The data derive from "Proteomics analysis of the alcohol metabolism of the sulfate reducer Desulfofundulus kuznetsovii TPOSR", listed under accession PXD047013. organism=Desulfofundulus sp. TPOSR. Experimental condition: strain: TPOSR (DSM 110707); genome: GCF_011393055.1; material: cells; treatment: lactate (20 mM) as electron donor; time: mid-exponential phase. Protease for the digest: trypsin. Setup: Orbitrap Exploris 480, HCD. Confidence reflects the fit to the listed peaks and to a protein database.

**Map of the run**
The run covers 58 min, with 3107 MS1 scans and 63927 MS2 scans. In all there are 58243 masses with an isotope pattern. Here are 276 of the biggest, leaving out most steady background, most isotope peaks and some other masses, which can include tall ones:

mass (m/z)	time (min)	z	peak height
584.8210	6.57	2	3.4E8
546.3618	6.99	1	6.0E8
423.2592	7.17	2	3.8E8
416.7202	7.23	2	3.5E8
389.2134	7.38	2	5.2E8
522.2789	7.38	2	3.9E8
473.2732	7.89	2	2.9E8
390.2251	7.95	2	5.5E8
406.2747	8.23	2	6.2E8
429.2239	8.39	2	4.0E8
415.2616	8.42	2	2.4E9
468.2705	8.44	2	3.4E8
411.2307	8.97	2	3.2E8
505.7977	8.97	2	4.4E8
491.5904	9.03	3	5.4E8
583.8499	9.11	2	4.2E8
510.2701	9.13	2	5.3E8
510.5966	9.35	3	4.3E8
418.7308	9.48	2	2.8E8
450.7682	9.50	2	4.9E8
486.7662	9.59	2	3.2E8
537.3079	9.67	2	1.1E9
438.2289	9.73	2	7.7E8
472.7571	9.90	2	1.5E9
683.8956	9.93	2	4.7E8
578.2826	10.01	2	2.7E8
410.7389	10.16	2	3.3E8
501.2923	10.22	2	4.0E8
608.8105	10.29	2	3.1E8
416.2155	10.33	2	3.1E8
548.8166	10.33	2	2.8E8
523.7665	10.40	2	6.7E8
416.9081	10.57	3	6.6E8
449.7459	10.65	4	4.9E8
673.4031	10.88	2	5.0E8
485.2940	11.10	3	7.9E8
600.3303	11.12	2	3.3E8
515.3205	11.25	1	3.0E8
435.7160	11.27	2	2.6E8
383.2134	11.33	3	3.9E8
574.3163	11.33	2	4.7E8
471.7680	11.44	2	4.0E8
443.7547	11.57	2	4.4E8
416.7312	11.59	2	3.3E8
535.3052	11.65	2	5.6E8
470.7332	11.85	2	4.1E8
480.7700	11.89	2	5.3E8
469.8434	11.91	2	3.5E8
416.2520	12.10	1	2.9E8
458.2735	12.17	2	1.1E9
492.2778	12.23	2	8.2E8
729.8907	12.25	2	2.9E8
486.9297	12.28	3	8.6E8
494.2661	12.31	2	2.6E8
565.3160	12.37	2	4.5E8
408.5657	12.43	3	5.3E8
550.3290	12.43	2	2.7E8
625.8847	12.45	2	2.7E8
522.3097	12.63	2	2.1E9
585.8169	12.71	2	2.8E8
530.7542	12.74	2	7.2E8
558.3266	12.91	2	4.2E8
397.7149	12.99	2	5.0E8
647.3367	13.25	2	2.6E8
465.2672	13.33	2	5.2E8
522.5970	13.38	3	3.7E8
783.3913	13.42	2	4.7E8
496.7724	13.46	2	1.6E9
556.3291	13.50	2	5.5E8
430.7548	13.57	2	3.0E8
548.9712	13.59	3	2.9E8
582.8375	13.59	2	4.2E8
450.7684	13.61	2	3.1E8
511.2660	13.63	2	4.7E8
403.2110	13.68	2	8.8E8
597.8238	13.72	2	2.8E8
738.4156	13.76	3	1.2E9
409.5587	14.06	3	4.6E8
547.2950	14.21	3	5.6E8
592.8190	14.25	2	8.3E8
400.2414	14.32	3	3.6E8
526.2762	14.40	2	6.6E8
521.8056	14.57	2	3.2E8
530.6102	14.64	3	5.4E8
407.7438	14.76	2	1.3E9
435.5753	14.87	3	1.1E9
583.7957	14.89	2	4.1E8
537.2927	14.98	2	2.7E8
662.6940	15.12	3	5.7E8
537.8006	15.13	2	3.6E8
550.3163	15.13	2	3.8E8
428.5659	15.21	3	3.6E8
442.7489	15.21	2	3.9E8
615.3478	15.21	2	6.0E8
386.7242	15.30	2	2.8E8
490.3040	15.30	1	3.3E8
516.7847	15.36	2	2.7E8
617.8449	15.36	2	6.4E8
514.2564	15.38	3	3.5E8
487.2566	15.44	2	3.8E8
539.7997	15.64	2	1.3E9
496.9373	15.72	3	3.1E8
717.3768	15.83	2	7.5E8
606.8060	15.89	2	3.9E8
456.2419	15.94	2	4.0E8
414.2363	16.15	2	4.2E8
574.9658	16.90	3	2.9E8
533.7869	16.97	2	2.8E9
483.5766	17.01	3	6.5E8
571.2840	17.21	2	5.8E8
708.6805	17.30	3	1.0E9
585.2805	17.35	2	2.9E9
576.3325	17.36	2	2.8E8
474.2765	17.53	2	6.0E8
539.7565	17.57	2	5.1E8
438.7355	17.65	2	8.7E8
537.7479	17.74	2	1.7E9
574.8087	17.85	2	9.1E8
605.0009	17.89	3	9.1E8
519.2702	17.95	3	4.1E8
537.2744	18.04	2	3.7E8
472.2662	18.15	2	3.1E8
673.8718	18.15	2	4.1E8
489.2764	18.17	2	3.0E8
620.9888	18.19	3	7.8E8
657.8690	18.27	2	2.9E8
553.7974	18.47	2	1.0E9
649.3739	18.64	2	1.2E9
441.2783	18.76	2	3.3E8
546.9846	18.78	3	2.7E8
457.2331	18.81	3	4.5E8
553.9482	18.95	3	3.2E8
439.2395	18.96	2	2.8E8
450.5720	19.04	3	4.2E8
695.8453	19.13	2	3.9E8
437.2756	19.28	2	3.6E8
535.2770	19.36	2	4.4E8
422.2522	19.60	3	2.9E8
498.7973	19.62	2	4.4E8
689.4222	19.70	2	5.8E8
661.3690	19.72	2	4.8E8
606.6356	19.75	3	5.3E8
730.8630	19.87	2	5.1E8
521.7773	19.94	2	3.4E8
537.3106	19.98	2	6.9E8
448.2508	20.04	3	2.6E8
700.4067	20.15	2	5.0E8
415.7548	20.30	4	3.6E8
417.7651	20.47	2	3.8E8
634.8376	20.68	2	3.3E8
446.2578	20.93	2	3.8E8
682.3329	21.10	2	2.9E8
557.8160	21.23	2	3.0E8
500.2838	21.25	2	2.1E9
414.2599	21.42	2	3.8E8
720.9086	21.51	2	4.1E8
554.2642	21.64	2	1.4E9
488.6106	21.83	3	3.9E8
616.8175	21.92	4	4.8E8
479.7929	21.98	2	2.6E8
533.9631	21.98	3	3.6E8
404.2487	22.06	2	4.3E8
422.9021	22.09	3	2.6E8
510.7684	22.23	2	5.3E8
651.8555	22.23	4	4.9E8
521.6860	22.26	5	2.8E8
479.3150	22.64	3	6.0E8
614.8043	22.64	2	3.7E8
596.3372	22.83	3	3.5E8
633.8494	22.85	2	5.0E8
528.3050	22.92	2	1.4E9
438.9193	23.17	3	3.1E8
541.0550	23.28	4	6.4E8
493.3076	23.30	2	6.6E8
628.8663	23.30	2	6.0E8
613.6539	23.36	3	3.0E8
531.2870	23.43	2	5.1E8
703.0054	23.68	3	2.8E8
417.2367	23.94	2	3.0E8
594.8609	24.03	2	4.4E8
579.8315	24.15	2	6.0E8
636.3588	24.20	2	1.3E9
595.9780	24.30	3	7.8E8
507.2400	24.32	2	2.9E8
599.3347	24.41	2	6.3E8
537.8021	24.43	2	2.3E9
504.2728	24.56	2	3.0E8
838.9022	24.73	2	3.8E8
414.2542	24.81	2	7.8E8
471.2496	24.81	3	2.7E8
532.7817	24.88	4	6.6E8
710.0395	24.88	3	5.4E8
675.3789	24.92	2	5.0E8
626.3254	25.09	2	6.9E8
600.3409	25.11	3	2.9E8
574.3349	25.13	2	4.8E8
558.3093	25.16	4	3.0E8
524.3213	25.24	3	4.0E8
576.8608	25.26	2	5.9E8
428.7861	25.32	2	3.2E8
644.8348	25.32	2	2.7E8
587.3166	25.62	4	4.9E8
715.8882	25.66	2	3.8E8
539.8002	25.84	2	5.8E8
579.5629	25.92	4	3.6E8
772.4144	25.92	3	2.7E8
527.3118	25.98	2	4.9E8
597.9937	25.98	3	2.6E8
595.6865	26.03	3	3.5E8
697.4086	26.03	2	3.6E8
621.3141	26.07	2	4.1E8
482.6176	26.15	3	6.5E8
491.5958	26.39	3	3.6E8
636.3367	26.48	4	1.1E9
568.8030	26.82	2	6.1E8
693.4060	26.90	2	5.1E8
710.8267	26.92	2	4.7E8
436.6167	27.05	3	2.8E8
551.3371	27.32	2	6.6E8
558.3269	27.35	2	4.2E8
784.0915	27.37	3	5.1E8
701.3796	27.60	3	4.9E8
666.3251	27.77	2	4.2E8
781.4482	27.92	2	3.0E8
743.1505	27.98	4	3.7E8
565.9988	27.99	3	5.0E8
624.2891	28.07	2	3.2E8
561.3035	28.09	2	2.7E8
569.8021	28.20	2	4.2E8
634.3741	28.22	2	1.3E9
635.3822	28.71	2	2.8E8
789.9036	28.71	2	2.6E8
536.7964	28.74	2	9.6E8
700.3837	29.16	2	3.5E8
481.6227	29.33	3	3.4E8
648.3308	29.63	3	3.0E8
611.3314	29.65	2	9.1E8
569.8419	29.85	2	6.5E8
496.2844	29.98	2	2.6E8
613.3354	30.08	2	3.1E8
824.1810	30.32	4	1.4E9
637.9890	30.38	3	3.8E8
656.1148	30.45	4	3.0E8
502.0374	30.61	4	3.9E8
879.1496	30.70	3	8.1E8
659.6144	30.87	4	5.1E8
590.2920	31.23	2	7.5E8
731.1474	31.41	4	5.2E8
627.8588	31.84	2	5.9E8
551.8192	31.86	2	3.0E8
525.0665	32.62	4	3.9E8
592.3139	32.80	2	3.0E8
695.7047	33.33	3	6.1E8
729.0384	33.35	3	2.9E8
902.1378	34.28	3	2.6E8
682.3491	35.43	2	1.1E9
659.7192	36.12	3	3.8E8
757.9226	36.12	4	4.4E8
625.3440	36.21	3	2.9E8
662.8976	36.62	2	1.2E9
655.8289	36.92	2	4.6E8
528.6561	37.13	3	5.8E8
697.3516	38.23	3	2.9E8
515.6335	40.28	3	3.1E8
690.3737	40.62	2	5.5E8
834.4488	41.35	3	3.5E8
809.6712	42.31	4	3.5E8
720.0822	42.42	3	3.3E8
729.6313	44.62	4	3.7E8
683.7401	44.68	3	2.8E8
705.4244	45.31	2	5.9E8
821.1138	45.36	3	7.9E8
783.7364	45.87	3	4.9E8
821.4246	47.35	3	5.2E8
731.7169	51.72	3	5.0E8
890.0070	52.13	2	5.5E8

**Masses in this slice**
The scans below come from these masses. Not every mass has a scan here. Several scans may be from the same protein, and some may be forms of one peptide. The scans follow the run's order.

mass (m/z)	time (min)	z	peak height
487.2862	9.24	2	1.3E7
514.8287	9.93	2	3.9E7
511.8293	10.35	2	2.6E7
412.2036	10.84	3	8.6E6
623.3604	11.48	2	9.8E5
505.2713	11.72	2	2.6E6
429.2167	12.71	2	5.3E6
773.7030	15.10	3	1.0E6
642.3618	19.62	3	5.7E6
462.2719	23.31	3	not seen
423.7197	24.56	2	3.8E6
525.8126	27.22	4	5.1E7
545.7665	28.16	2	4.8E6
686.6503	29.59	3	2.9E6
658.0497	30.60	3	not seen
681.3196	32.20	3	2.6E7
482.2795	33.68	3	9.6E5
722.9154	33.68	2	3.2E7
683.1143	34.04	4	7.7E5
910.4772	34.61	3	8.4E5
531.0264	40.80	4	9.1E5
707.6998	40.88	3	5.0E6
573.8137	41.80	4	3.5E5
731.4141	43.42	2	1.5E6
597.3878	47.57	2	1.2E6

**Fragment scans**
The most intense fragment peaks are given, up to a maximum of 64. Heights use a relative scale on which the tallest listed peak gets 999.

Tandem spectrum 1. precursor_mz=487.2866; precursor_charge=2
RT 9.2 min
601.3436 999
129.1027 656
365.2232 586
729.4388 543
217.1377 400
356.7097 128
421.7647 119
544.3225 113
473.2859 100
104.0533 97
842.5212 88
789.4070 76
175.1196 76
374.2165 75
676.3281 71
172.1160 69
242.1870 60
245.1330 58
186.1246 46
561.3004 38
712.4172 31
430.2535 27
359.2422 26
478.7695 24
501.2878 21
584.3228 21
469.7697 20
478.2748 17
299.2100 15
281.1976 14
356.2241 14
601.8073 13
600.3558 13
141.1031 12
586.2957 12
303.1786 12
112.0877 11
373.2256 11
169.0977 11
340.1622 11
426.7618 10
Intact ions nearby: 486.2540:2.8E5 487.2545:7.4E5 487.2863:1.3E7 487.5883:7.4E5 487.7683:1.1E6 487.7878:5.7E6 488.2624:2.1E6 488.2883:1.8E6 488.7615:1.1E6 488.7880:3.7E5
Best hit: MLKGAVAQR, probability 0.99
Peak identities: imm. M 104.05; imm. R-NH3 112.09; y1 175.12; int KG 186.12; a2 217.14; int LK 242.19; b2 245.13; int LKG 299.21; y2 303.18; y7-NH3++ 356.71; y7++ 365.22; b3 373.23; y3 374.22; y8++ 421.76; b4 430.25; y4 473.29; parent-NH3++ 478.77; b5 501.29; y5 544.32; y6-NH3 584.32; b6 600.36; y6 601.34; y7-NH3 712.42; y7 729.44; y8 842.52

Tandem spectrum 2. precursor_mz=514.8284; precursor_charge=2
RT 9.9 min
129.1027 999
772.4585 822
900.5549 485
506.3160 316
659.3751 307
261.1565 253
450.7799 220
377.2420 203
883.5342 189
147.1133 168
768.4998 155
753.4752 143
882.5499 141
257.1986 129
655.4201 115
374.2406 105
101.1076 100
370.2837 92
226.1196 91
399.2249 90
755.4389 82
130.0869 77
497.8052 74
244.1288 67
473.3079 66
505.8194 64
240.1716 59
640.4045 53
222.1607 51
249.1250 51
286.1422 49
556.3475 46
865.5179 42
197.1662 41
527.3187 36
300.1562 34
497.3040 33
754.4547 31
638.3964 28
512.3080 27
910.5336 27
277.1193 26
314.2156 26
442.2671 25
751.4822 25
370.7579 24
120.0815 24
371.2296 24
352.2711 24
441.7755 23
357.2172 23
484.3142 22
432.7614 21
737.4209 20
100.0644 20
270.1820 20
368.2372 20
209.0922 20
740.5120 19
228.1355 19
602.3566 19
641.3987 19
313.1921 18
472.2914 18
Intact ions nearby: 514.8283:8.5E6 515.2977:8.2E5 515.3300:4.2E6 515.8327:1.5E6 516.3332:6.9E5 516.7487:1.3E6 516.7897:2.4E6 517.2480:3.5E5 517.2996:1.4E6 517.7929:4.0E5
Best hit: KKLGEVLNK, probability 0.99
Peak identities: a1 101.11; y1-H2O 129.10; y1-NH3 130.09; y1 147.11; int LN 228.14; b2-NH3 240.17; y2-NH3 244.13; b2 257.20; y2 261.16; int GEV 286.14; int LGE 300.16; b3-H2O 352.27; y3-NH3 357.22; b3 370.28; y3 374.24; int LGEV 399.22; b8++ 441.78; y8-NH3++ 442.27; y8++ 450.78; y4 473.31; parent-H2O++ 505.82; parent-NH3++ 506.32; b5 556.35; y5 602.36; b6-NH3 638.40; b6 655.42; y6 659.38; y7-H2O 754.45; y7-NH3 755.44; b7 768.50; y7 772.46; b8-NH3 865.52; b8 882.55; y8-NH3 883.53; y8 900.55

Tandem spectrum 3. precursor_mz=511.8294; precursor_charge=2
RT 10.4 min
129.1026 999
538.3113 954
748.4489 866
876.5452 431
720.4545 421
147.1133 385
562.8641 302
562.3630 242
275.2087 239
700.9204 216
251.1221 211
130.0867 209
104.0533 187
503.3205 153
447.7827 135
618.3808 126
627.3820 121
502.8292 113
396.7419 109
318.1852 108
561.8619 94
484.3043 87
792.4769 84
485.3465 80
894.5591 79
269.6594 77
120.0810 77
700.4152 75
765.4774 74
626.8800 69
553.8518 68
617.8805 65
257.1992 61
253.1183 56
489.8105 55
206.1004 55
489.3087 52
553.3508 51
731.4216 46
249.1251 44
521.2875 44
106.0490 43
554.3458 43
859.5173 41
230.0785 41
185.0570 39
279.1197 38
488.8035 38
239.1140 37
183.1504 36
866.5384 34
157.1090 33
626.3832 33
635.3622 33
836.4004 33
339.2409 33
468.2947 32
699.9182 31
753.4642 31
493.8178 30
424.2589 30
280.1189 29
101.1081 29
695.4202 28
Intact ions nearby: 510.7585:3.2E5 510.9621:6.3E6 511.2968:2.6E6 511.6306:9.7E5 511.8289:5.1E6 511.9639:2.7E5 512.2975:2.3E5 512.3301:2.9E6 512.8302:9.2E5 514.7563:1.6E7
Best hit: RLGPNPLKK, probability 0.99
Peak identities: imm. K 101.11; y1-H2O 129.10; y1-NH3 130.09; y1 147.11; y2-H2O 257.20; b5++ 269.66; y2 275.21; b6++ 318.19; int PLK 339.24; y4 485.35; parent-NH3++ 503.32; b5-NH3 521.29; b5 538.31; b6 635.36; a7 720.45; b7-NH3 731.42; b7 748.45; y7 753.46; b8-NH3 859.52; b8 876.55

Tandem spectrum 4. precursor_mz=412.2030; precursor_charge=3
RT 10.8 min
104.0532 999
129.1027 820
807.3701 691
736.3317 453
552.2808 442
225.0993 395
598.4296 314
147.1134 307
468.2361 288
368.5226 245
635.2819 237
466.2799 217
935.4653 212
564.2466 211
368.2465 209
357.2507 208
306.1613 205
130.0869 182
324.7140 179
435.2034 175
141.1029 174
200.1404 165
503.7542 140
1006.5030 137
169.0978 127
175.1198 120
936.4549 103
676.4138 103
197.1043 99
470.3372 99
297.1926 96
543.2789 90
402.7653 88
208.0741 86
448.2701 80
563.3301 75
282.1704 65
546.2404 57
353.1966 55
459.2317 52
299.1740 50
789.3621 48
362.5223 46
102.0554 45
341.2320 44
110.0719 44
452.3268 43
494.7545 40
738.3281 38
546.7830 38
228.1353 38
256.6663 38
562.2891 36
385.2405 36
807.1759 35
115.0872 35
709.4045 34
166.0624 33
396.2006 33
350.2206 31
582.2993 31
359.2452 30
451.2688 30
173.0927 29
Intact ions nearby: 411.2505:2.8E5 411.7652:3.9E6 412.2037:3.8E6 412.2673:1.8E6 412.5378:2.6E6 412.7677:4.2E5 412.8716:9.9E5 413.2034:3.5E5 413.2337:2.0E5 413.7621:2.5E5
Best hit: no confident match

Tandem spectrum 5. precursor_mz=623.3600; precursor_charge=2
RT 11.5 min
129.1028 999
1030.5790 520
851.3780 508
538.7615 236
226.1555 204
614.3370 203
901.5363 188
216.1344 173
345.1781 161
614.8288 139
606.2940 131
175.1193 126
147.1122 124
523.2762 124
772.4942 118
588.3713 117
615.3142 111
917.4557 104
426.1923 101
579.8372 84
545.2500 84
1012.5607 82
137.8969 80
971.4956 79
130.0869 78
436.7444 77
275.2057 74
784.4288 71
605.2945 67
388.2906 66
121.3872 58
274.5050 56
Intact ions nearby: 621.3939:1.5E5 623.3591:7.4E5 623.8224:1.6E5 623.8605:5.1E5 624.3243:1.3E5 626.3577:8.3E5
Best hit: SKEEAIAELKK, probability 0.99
Peak identities: y1-H2O 129.10; y1-NH3 130.09; y1 147.11; b2 216.13; y2 275.21; b3 345.18; y3 388.29; b5 545.25; y10++ 579.84; y5 588.37; y7 772.49; y8 901.54; b9 971.50; y9-H2O 1012.56; y9 1030.58

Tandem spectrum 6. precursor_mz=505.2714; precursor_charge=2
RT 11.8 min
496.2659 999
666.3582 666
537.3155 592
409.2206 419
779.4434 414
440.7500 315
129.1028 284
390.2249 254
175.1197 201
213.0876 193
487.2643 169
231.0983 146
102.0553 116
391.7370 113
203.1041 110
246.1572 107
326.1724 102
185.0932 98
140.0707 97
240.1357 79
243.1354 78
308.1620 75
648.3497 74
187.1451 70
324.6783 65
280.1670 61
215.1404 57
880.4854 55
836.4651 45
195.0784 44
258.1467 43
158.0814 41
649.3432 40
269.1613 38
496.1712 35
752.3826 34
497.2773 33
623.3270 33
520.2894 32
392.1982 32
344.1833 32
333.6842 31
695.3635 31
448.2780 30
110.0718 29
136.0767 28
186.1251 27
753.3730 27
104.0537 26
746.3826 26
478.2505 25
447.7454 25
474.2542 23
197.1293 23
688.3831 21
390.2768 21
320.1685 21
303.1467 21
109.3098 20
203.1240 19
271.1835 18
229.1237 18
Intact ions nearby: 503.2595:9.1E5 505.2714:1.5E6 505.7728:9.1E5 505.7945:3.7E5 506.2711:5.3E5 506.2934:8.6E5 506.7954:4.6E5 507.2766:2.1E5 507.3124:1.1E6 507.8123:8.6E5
Best hit: ETLEKYAR, probability 0.99
Peak identities: a1 102.06; imm. Y 136.08; y1 175.12; int TL-CO 187.15; int TL-H2O 197.13; a2 203.10; b2-H2O 213.09; int TL 215.14; b2 231.10; int EK-H2O 240.14; int LE 243.14; y2 246.16; int EK 258.15; y4++ 269.16; y5-H2O++ 324.68; b3-H2O 326.17; y5++ 333.68; b3 344.18; y6++ 390.22; y3-NH3 392.20; y3 409.22; y7++ 440.75; parent-H2O++ 496.27; y4-NH3 520.29; y4 537.32; y5-H2O 648.35; y5 666.36; y6 779.44; y7 880.49

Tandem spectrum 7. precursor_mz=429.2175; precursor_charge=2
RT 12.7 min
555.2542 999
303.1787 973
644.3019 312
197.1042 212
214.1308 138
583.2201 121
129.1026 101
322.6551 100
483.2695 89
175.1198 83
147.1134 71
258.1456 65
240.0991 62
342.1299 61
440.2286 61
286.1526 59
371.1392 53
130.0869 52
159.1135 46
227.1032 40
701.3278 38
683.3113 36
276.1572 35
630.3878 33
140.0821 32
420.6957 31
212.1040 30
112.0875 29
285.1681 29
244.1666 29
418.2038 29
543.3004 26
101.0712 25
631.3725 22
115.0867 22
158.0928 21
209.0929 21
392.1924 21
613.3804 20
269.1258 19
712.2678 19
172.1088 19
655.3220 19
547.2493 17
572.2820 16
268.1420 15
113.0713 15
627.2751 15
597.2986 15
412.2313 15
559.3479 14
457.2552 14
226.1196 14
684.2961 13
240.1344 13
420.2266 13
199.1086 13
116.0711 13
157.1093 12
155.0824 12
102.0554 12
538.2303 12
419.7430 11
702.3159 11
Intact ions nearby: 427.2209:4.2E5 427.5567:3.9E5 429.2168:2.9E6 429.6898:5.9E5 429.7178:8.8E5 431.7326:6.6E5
Best hit: no peptide assigned

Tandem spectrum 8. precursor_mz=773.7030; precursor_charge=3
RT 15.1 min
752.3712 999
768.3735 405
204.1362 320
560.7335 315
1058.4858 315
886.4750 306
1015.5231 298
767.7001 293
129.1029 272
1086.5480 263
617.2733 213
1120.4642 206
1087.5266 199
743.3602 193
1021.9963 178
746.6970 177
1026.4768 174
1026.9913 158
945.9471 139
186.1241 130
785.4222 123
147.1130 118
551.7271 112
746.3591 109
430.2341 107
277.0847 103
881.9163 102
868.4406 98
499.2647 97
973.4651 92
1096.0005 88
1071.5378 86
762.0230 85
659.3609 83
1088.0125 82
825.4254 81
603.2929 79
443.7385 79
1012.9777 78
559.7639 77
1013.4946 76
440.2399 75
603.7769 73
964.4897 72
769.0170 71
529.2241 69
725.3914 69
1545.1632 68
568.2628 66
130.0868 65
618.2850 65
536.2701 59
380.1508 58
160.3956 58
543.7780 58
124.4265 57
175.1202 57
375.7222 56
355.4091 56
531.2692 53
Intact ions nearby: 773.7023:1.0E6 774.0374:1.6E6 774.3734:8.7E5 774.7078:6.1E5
Best hit: M(ox)EDVERETNLAETARQPEGK, probability 0.99
Peak identities: y1-H2O 129.10; y1-NH3 130.09; y1 147.11; y2-H2O 186.12; y2 204.14; b2 277.08; b6-NH3++ 380.15; y4 430.23; y8++ 443.74; y9-H2O++ 499.26; y10++ 543.78; b9-H2O++ 551.73; b9++ 560.73; b10++ 617.27; parent-CH4SO+++ 752.37; parent-H2O+++ 767.70; y7 785.42; y8 886.48; y17++ 964.49; y18-NH3++ 1013.49; y9 1015.52; y18++ 1022.00; b18++ 1058.49; y10 1086.55; b9 1120.46

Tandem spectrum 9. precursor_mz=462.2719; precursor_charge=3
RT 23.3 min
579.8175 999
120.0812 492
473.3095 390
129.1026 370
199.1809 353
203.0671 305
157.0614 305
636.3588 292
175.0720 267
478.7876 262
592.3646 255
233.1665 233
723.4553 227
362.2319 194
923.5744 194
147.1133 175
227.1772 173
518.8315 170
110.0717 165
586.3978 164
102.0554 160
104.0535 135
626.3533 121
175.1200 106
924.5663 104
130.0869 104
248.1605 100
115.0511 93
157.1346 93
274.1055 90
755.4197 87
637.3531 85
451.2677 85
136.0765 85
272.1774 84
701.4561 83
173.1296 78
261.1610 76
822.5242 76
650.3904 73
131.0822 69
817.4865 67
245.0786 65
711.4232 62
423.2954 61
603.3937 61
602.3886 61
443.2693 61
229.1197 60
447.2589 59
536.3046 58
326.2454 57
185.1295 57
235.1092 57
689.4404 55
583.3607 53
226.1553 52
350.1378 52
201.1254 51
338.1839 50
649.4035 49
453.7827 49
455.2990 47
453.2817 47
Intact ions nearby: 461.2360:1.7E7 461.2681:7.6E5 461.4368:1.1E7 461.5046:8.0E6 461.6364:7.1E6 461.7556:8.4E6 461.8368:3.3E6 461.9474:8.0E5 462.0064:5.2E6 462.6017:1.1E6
Best hit: IISDALAEQIRR, probability 0.99
Peak identities: imm. E 102.06; y1 175.12; a2 199.18; b2 227.18; int SDA 274.11; y7++ 443.27; y8++ 478.79; y9++ 536.30; y10++ 579.82; y11++ 636.36; y6-NH3 755.42
Further peaks fit a co-eluting peptide: SDFITVHLPKTK/3 at m/z 462.60, with y1 147.11; b2 203.07; y2 248.16; b3 350.14; y4 473.31; y5 586.40; y6 723.46; y7 822.52; y8 923.57

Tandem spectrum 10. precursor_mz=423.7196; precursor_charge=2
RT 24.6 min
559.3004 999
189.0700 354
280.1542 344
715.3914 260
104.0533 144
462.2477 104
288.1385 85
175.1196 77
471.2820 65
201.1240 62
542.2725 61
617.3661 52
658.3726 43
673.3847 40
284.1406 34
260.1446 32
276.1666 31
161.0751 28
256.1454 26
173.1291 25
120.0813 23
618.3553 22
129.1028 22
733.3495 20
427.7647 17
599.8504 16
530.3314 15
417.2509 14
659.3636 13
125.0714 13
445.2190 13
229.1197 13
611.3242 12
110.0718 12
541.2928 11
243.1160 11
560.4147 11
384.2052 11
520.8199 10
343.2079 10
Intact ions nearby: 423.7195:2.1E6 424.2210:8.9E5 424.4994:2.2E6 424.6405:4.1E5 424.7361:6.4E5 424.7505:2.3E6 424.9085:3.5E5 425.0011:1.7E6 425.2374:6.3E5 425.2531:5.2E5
Best hit: MGVPWTR, probability 0.99
Peak identities: imm. M 104.05; a2 161.08; y1 175.12; b2 189.07; int PW-CO 256.15; a3 260.14; y2 276.17; y4++ 280.15; int PW 284.14; b3 288.14; y3-NH3 445.22; y3 462.25; y4-H2O 541.29; y4-NH3 542.27; y4 559.30; y5 658.37; y6 715.39

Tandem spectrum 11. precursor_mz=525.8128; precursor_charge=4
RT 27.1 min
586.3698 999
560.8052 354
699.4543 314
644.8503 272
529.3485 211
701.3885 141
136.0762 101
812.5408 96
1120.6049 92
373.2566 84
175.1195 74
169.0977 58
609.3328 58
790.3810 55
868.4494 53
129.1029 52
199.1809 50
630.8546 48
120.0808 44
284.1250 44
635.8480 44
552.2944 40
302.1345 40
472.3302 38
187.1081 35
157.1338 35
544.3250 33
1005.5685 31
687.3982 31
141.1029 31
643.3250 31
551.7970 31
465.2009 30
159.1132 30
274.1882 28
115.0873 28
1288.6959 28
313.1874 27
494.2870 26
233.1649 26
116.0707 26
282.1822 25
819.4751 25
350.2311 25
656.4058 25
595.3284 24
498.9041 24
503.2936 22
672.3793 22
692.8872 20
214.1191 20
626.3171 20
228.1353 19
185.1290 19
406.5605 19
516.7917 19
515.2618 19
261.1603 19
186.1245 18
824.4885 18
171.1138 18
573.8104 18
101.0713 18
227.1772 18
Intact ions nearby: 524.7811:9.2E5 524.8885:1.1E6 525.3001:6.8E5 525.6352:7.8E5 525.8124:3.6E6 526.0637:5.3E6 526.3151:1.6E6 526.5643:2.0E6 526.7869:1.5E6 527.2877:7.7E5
Best hit: KKVQTAYSVDPALIGGVVVR, probability 0.99
Peak identities: imm. Q 101.07; b2++ 129.10; imm. Y 136.08; int PA-CO 141.10; int AL-CO 157.13; int SV-CO 159.11; int PA 169.10; int IG 171.11; y1 175.12; int AL 185.13; int SV 187.11; int LI-CO 199.18; int GGV 214.12; int LI 227.18; int VQ 228.14; y2 274.19; int PAL 282.18; int DPA 284.13; int SVD 302.13; int GGVV 313.19; y7++ 350.23; y3 373.26; b11+++ 406.56; int YSVD 465.20; y4 472.33; b9-H2O++ 494.29; b9++ 503.29; y5 529.35; b10-H2O++ 551.80; b10-NH3++ 552.29; b10++ 560.81; y6 586.37; b11++ 609.33; b12-H2O++ 635.85; b12++ 644.85; b6 656.41; b13-NH3++ 692.89; y7 699.45; b13++ 701.39; y8 812.54; b7 819.48; b9 1005.57; b10 1120.60; b12 1288.70

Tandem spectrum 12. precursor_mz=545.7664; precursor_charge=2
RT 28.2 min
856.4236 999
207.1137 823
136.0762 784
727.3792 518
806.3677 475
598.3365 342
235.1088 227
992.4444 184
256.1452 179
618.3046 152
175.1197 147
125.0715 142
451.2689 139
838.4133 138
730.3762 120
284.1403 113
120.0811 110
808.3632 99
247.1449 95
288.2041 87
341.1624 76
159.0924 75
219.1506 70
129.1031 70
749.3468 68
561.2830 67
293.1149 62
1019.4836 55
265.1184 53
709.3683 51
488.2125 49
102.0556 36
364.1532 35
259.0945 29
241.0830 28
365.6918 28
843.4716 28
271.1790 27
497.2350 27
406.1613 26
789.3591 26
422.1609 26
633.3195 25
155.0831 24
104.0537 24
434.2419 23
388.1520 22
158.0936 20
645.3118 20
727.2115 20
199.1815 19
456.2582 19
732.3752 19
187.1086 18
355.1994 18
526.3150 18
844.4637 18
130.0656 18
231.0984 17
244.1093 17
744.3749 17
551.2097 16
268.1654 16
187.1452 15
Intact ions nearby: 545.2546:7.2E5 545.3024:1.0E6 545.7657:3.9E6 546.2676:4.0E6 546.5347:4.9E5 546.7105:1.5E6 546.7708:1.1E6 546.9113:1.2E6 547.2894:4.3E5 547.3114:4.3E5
Best hit: AYEEFYLR, probability 0.99
Peak identities: imm. E 102.06; imm. F 120.08; imm. Y 136.08; y1-NH3 158.09; y1 175.12; a2 207.11; int EE-CO 231.10; b2 235.11; int EE-H2O 241.08; int EE 259.09; int YE-CO 265.12; y2-NH3 271.18; y2 288.20; int YE 293.11; b3 364.15; int EEF-H2O 388.15; int EEF 406.16; int YEE 422.16; y3-NH3 434.24; y3 451.27; y4 598.34; y5-H2O 709.37; y5 727.38; y6-H2O 838.41; y6 856.42; y7 1019.48

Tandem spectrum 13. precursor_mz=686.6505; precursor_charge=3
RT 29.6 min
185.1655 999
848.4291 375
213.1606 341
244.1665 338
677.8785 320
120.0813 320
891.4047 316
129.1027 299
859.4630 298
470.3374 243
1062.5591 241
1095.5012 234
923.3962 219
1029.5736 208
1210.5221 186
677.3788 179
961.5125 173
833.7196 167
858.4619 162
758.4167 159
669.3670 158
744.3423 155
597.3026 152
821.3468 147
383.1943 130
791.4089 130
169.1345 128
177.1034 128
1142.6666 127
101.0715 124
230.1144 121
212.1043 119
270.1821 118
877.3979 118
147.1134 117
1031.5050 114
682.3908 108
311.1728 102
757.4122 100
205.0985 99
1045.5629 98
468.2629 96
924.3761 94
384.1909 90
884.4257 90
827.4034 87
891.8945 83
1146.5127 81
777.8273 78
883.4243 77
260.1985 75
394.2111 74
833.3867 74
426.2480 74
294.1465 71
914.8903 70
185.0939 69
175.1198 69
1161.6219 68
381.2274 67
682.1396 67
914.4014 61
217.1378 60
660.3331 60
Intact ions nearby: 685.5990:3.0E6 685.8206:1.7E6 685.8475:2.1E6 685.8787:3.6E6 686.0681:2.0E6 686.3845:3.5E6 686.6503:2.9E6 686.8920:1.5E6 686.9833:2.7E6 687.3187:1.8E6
Best hit: IVGFSTDQDGFFM(ox)ESHPK, probability 0.99
Peak identities: imm. Q 101.07; imm. F 120.08; y1-H2O 129.10; y1 147.11; int GF-CO 177.10; a2 185.17; int GF 205.10; b2 213.16; y2 244.17; b3 270.18; y3 381.23; y4 468.26; y5 597.30; y6 744.34; y13++ 777.83; y14++ 821.35; y7-CH4SO 827.40; b8 848.43; y7 891.40; y16-H2O++ 914.40; y16-NH3++ 914.89; y16++ 923.40; y9-CH4SO 1031.51; y9 1095.50; y10 1210.52

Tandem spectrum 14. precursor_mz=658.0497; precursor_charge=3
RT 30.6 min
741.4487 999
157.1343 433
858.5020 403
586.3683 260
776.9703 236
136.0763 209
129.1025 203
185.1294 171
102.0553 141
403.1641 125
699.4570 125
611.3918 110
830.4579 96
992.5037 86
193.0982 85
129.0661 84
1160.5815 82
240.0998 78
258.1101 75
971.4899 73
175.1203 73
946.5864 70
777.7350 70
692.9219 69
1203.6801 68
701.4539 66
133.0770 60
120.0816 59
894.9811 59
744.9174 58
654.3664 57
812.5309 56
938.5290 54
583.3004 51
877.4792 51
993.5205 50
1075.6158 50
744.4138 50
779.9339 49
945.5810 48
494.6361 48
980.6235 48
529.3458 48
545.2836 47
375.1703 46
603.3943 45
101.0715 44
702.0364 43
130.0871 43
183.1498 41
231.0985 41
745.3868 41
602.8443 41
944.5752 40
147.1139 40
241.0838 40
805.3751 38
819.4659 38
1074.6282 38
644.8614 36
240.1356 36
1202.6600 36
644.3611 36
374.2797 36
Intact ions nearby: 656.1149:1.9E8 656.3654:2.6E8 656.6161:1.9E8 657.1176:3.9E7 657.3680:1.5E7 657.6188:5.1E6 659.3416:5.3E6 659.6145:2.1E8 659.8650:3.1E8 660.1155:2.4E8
Compared with scan 11, this peptide measures about 128.09 Da lighter. Shared peaks include scan 11's y1, y5, y6, y7 and y8. Moved by the same mass, divided by the ion's charge: that scan's b9 to 877.48 (b8 here), b10 to 992.50 (b9 here), b11++ to 545.28 (b10++ here), b12 to 1160.58 (b11 here).
Best hit: KVQTAYSVDPALIGGVVVR, probability 0.90
Peak identities: imm. Q 101.07; imm. Y 136.08; y1 175.12; y5 529.35; b10++ 545.28; y6 586.37; y7 699.46; y8 812.53; b8 877.48; y10 980.62; b9 992.50; b11 1160.58

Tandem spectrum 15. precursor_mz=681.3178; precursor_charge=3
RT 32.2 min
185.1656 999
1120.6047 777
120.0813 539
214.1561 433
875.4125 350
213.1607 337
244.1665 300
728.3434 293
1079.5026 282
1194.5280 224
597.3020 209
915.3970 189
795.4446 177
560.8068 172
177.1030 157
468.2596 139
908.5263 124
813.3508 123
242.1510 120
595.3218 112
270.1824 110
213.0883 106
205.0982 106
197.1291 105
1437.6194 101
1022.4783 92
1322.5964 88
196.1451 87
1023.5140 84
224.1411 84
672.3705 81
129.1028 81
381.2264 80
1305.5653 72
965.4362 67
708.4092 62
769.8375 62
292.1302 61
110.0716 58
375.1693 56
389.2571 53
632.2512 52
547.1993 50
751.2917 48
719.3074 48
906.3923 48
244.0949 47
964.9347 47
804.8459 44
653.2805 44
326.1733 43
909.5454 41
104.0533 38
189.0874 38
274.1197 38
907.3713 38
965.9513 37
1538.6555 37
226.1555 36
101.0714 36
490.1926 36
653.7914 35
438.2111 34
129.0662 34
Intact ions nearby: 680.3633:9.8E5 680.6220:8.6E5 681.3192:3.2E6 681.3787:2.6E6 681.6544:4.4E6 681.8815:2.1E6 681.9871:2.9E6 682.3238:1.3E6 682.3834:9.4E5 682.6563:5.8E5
Relative to scan 13, this peptide measures about 16.00 Da lighter. The peaks in common include scan 13's b2, b3, y2, y3, y4 and y5. Shifted by that mass, divided by the ion's charge: that scan's y6 to 728.34, y7 to 875.41, y9 to 1079.50, y10 to 1194.53, y13++ to 769.84.
Best hit: IVGFSTDQDGFFMESHPK, probability 0.99
Peak identities: imm. Q 101.07; imm. M 104.05; imm. H 110.07; imm. F 120.08; y1-H2O 129.10; int GF-CO 177.10; a2 185.17; int ST 189.09; int GF 205.10; b2 213.16; y2-H2O 226.16; int DQ 244.09; y2 244.17; b3 270.18; int GFS-H2O 274.12; int GFS 292.13; y3 381.23; y7++ 438.21; y4 468.26; y5 597.30; y11-NH3++ 653.28; y12++ 719.31; y6 728.34; y13++ 769.84; y14-NH3++ 804.85; y14++ 813.35; y7 875.41; y16-H2O++ 906.39; y16++ 915.40; y17++ 964.93; y17++ M+1 965.44; y8 1022.48; y9 1079.50; y10 1194.53; y11-NH3 1305.57; y11 1322.60; y12 1437.62; y13 1538.66
Further peaks fit a co-eluting peptide: QIPDISLGTVYR/2 at m/z 681.38, with b2 242.15; y5 595.32; y6 708.41; y7 795.44; y8 908.53; y10 1120.60

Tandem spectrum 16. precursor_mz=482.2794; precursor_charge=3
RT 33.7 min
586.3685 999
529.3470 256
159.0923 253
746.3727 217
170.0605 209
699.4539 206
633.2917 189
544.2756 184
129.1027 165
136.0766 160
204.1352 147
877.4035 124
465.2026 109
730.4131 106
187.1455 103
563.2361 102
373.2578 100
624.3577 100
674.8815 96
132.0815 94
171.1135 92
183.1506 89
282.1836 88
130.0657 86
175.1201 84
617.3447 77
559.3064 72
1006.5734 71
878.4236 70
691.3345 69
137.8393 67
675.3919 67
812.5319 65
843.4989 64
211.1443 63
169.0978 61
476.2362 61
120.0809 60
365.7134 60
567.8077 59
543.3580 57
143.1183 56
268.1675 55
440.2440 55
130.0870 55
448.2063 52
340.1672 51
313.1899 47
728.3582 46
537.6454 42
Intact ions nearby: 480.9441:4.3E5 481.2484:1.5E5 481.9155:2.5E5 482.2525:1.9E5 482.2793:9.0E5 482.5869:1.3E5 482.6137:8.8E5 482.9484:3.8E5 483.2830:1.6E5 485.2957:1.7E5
Compared with scan 14, the neutral mass is about 527.31 Da lighter. Shared peaks include that scan's y1, y5, y6, y7 and y8. Moved by the same mass: that scan's b9 to 465.20 (b4 here).
Best hit: YSVDPALIGGVVVR, probability 0.99
Peak identities: imm. Y 136.08; int IG-CO 143.12; int PA 169.10; int IG 171.11; y1 175.12; int PAL 282.18; int GGVV 313.19; y3 373.26; b4 465.20; y5 529.35; y6 586.37; b6 633.29; y7 699.45; b7-H2O 728.36; b7 746.37; y8 812.53

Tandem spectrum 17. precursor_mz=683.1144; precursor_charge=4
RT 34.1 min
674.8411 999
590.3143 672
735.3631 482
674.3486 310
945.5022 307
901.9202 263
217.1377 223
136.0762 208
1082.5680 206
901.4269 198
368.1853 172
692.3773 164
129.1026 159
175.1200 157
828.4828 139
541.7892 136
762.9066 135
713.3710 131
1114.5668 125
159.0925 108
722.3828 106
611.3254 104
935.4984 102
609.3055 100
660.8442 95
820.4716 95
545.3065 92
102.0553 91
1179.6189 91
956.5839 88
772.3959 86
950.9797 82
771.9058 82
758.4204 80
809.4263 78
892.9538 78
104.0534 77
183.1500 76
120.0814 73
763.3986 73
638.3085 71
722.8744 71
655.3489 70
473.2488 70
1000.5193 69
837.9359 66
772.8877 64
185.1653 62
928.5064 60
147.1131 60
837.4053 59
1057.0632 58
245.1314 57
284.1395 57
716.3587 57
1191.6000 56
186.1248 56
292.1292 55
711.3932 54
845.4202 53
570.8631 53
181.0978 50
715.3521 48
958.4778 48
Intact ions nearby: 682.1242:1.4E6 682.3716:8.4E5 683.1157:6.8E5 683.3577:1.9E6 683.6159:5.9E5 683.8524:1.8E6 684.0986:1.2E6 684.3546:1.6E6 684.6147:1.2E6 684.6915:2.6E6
Best hit: SKQEKDVIEVEGTVIEPLPNAMFR, probability 0.90
Peak identities: imm. E 102.06; imm. M 104.05; imm. F 120.08; y1 175.12; y6++ 368.19; y8++ 473.25; y5 638.31; b13-H2O++ 713.37; b6 716.36; b13++ 722.38; y13++ 722.87; y6 735.36; b14-H2O++ 762.91; b14-NH3++ 763.40; b14++ 771.91; b16++ 892.95; b8 928.51; y8 945.50
Further peaks fit a co-eluting peptide: WPFDKFALADR/2 at m/z 683.36, with b2 284.14; y5 545.31; y6 692.38; y7 820.47; y8 935.50; y9 1082.57; y10 1179.62

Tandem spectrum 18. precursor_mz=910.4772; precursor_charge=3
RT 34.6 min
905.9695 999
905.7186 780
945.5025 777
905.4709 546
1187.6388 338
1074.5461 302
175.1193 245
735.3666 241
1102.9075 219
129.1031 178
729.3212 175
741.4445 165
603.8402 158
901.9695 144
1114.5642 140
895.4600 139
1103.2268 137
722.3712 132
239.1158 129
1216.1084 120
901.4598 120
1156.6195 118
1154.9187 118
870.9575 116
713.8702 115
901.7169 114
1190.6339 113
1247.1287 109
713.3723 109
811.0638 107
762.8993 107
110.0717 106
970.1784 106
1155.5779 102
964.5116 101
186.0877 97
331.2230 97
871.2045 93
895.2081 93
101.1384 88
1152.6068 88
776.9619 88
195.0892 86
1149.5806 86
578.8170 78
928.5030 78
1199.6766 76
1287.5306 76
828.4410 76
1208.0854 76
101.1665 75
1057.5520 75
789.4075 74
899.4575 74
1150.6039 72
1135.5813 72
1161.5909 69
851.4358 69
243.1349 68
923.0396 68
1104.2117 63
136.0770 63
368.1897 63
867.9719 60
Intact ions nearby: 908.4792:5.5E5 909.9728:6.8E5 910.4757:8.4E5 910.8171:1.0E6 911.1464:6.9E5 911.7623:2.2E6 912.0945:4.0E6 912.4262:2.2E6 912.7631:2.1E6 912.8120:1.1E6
Same neutral mass as scan 17, at another charge. Recurring here: scan 17's b8, b13++, y1, y6, y6++ and y8.
Best hit: SKQEKDVIEVEGTVIEPLPNAMFR, probability 0.90
Peak identities: y1 175.12; y6++ 368.19; b10++ 578.82; b13-H2O++ 713.37; b13-NH3++ 713.87; b13++ 722.37; y6 735.37; b14-H2O++ 762.90; b15++ 828.44; y16++ 901.46; y16++ M+1 901.97; b8 928.50; y8 945.50; b9 1057.55; y9 1074.55; b10 1156.62; y10 1187.64

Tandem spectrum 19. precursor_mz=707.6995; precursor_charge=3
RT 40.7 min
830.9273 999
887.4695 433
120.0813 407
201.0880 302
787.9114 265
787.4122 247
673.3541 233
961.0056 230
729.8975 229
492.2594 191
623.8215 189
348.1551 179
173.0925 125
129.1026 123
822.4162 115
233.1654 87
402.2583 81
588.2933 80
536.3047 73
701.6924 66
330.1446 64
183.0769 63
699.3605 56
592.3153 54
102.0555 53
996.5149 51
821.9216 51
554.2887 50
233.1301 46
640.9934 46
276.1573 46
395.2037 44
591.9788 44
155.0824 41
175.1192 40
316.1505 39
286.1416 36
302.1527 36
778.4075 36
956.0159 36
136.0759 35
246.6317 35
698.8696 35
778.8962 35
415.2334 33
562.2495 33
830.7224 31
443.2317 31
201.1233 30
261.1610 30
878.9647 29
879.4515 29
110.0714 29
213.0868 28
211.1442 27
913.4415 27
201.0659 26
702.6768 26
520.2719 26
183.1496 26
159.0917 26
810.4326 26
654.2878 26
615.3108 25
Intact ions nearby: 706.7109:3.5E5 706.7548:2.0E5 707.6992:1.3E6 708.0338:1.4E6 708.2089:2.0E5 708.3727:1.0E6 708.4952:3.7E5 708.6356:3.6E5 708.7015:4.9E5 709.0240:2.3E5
Best hit: EAFLSDIVAHYSSLADRAR, probability 0.99
Peak identities: a1 102.06; imm. H 110.07; imm. F 120.08; imm. Y 136.08; a2 173.09; y1 175.12; b2-H2O 183.08; b2 201.09; int LS 201.12; int FL-CO 233.17; int FL 261.16; int LSD 316.15; b3-H2O 330.14; b3 348.16; y3 402.26; b4-H2O 443.23; y16+++ 591.98; y16+++ M+1 592.32; y11-NH3++ 615.31; y11++ 623.82; y12++ 673.35; parent-H2O+++ 701.69; y13++ 729.90; y14-H2O++ 778.41; y14-NH3++ 778.90; y14++ 787.41; y14++ M+1 787.91; y15-H2O++ 821.92; y15-NH3++ 822.42; y15++ 830.93; y16-NH3++ 878.96; y16++ 887.47; y17++ 961.01; y18++ 996.51

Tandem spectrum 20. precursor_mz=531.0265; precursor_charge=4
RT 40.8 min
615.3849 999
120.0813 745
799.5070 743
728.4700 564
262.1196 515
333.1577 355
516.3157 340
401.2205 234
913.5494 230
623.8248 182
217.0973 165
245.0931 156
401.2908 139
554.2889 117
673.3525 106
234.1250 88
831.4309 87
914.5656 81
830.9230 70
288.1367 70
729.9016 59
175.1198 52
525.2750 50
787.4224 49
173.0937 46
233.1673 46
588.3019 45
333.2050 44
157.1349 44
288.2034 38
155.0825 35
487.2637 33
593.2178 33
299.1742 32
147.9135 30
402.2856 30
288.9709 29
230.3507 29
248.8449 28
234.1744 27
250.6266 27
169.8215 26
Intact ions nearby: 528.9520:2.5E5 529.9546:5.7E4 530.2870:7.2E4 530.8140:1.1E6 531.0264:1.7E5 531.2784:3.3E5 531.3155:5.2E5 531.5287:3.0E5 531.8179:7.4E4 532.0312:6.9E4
The same neutral mass as scan 19, at another charge and at about the same time. Shared peaks include that scan's y1, y11++, y12++, y13++, y14++ and y15++.
Best hit: EAFLSDIVAHYSSLADRAR, probability 0.90
Peak identities: imm. F 120.08; a2 173.09; y1 175.12; y14+++ 525.28; y15+++ 554.29; y10++ 588.30; y11++ 623.82; y12++ 673.35; y13++ 729.90; y14++ 787.42; y15++ 830.92; y15++ M+1 831.43

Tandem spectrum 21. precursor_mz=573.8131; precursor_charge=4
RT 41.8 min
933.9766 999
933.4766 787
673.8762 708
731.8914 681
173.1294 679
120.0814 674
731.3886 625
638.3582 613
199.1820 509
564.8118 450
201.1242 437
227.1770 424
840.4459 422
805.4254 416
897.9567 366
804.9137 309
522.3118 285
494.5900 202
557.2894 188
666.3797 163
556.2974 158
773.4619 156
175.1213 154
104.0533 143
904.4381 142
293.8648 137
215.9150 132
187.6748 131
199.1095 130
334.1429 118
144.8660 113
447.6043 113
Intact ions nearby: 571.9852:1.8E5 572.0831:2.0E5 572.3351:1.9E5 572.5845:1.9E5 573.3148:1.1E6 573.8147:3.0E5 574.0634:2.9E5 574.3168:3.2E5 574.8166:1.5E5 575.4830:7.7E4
Best hit: ILSIADAFDAMTGGRPYLKPR, probability 0.99
Peak identities: imm. M 104.05; imm. F 120.08; int LS-CO 173.13; y1 175.12; a2 199.18; int LS 201.12; b2 227.18; int DAF 334.14; y9++ 522.31; y11++ 638.36; b7-H2O 666.38; y12++ 673.88; y13++ 731.39; y13++ M+1 731.89; y15++ 840.45; y16++ 897.96; y17++ 933.48; y17++ M+1 933.98

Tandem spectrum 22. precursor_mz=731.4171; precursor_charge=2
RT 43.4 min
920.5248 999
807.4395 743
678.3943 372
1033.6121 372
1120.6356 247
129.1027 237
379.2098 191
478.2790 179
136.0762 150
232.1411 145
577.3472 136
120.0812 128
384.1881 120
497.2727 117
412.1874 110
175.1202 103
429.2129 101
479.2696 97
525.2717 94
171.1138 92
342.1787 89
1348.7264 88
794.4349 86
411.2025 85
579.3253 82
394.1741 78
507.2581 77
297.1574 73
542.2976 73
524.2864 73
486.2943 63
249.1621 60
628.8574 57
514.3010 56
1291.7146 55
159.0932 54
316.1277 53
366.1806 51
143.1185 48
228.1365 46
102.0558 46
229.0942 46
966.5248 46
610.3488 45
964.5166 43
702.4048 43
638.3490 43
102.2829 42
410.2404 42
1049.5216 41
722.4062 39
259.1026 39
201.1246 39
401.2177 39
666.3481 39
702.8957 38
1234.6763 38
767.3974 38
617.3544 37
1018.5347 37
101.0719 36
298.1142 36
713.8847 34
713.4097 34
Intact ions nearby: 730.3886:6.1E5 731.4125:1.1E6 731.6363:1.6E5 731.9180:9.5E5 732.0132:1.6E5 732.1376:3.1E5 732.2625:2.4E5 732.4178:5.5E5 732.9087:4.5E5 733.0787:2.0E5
Best hit: LGGNSLLETVVFGR, probability 0.90
Peak identities: imm. E 102.06; imm. F 120.08; a2 143.12; b2 171.11; y1 175.12; int SL 201.12; b3 228.14; int GGN 229.09; y2 232.14; int GNS 259.10; int GGNS 316.13; b4 342.18; y3 379.21; a5 401.22; b5-H2O 411.20; b5-NH3 412.19; b5 429.21; y4 478.28; a6 514.30; b6-H2O 524.29; b6-NH3 525.27; b6 542.30; y5 577.35; b7-NH3 638.35; y13-NH3++ 666.35; y6 678.39; parent-H2O++ 722.41; b8-NH3 767.40; y7 807.44; y8 920.52; b10-H2O 966.52; y9 1033.61; y10 1120.64; y11 1234.68; y12 1291.71; y13 1348.73

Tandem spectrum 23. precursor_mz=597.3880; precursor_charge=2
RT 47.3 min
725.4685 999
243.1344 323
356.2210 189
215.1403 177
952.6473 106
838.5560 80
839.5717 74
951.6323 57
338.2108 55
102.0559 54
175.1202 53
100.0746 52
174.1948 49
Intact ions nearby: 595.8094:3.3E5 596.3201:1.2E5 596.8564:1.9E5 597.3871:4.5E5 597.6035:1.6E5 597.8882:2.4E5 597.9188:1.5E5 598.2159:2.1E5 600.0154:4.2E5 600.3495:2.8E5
Best hit: LLEPVLLAVAR, probability 0.50; alternatively LELPVLLAVAR, probability 0.05
Peak identities, taking the likeliest candidate: imm. E 102.06; y1 175.12; b3-H2O 338.21; b3 356.22; y8 838.56

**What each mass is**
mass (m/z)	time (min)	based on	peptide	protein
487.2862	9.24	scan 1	MLKGAVAQR	atpH
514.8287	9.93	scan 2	KKLGEVLNK	atpH
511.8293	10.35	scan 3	RLGPNPLKK	F420-non-reducing hydrogenase subunit D (A0A1M6DMG7)
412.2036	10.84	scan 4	no label	-
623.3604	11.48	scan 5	SKEEAIAELKK	HD domain-containing protein (A0A6N7ISJ7)
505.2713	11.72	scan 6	ETLEKYAR	queH
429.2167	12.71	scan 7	no label	-
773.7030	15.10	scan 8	M(ox)EDVERETNLAETARQPEGK	Signal peptidase I (A0A1M6KUS0)
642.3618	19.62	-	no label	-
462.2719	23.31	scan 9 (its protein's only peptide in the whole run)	IISDALAEQIRR	DUF445 domain-containing protein (A0A1M6F7N8) (rests on one peptide)
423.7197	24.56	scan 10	MGVPWTR	succinate dehydrogenase (A0A1M6BKN0)
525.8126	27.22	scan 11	KKVQTAYSVDPALIGGVVVR	atpH
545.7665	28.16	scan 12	AYEEFYLR	Heterodisulfide reductase subunit A (A0A1M6DHM5)
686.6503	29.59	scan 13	IVGFSTDQDGFFM(ox)ESHPK	Heterodisulfide reductase subunit A (A0A1M6DHM5)
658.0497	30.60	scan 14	KVQTAYSVDPALIGGVVVR	atpH
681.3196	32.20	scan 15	IVGFSTDQDGFFMESHPK	Heterodisulfide reductase subunit A (A0A1M6DHM5)
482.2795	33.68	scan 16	YSVDPALIGGVVVR	atpH
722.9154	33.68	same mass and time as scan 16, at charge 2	YSVDPALIGGVVVR	atpH
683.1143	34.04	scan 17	SKQEKDVIEVEGTVIEPLPNAMFR	infA
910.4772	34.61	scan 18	SKQEKDVIEVEGTVIEPLPNAMFR	infA
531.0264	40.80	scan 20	EAFLSDIVAHYSSLADRAR	atpH
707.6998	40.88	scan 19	EAFLSDIVAHYSSLADRAR	atpH
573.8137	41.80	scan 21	ILSIADAFDAMTGGRPYLKPR	HD domain-containing protein (A0A6N7ISJ7)
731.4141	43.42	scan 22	LGGNSLLETVVFGR	succinate dehydrogenase (A0A1M6BKN0)
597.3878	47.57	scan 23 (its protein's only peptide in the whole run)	LLEPVLLAVAR (uncertain)	Ppx/GppA family phosphatase (A0A6N7IN93), if the peptide is right (rests on one peptide)

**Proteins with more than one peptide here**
- Scans 1, 2, 11, 14, 16, 19 and 20: 6 peptides of ATP synthase subunit delta (atpH, A0A1M6HNW3, Desulfofundulus thermosubterraneus). These scans cover residues 1-9, 87-105, 124-132 and 136-155 of its 180 residues.
- Scans 5 and 21: 2 peptides of HD domain-containing protein (GFC01_12350, A0A6N7ISJ7, Desulfofundulus thermobenzoicus). These scans cover residues 127-158 of its 179 residues.
- Scans 10 and 22: 2 peptides of succinate dehydrogenase (SAMN02745219_00429, A0A1M6BKN0, Desulfofundulus thermosubterraneus). These scans cover residues 95-101 and 372-385 of its 560 residues.
- Scans 12, 13 and 15: 2 peptides of Heterodisulfide reductase subunit A (SAMN02745219_00919, A0A1M6DHM5, Desulfofundulus thermosubterraneus). These scans cover residues 240-247 and 308-325 of its 460 residues.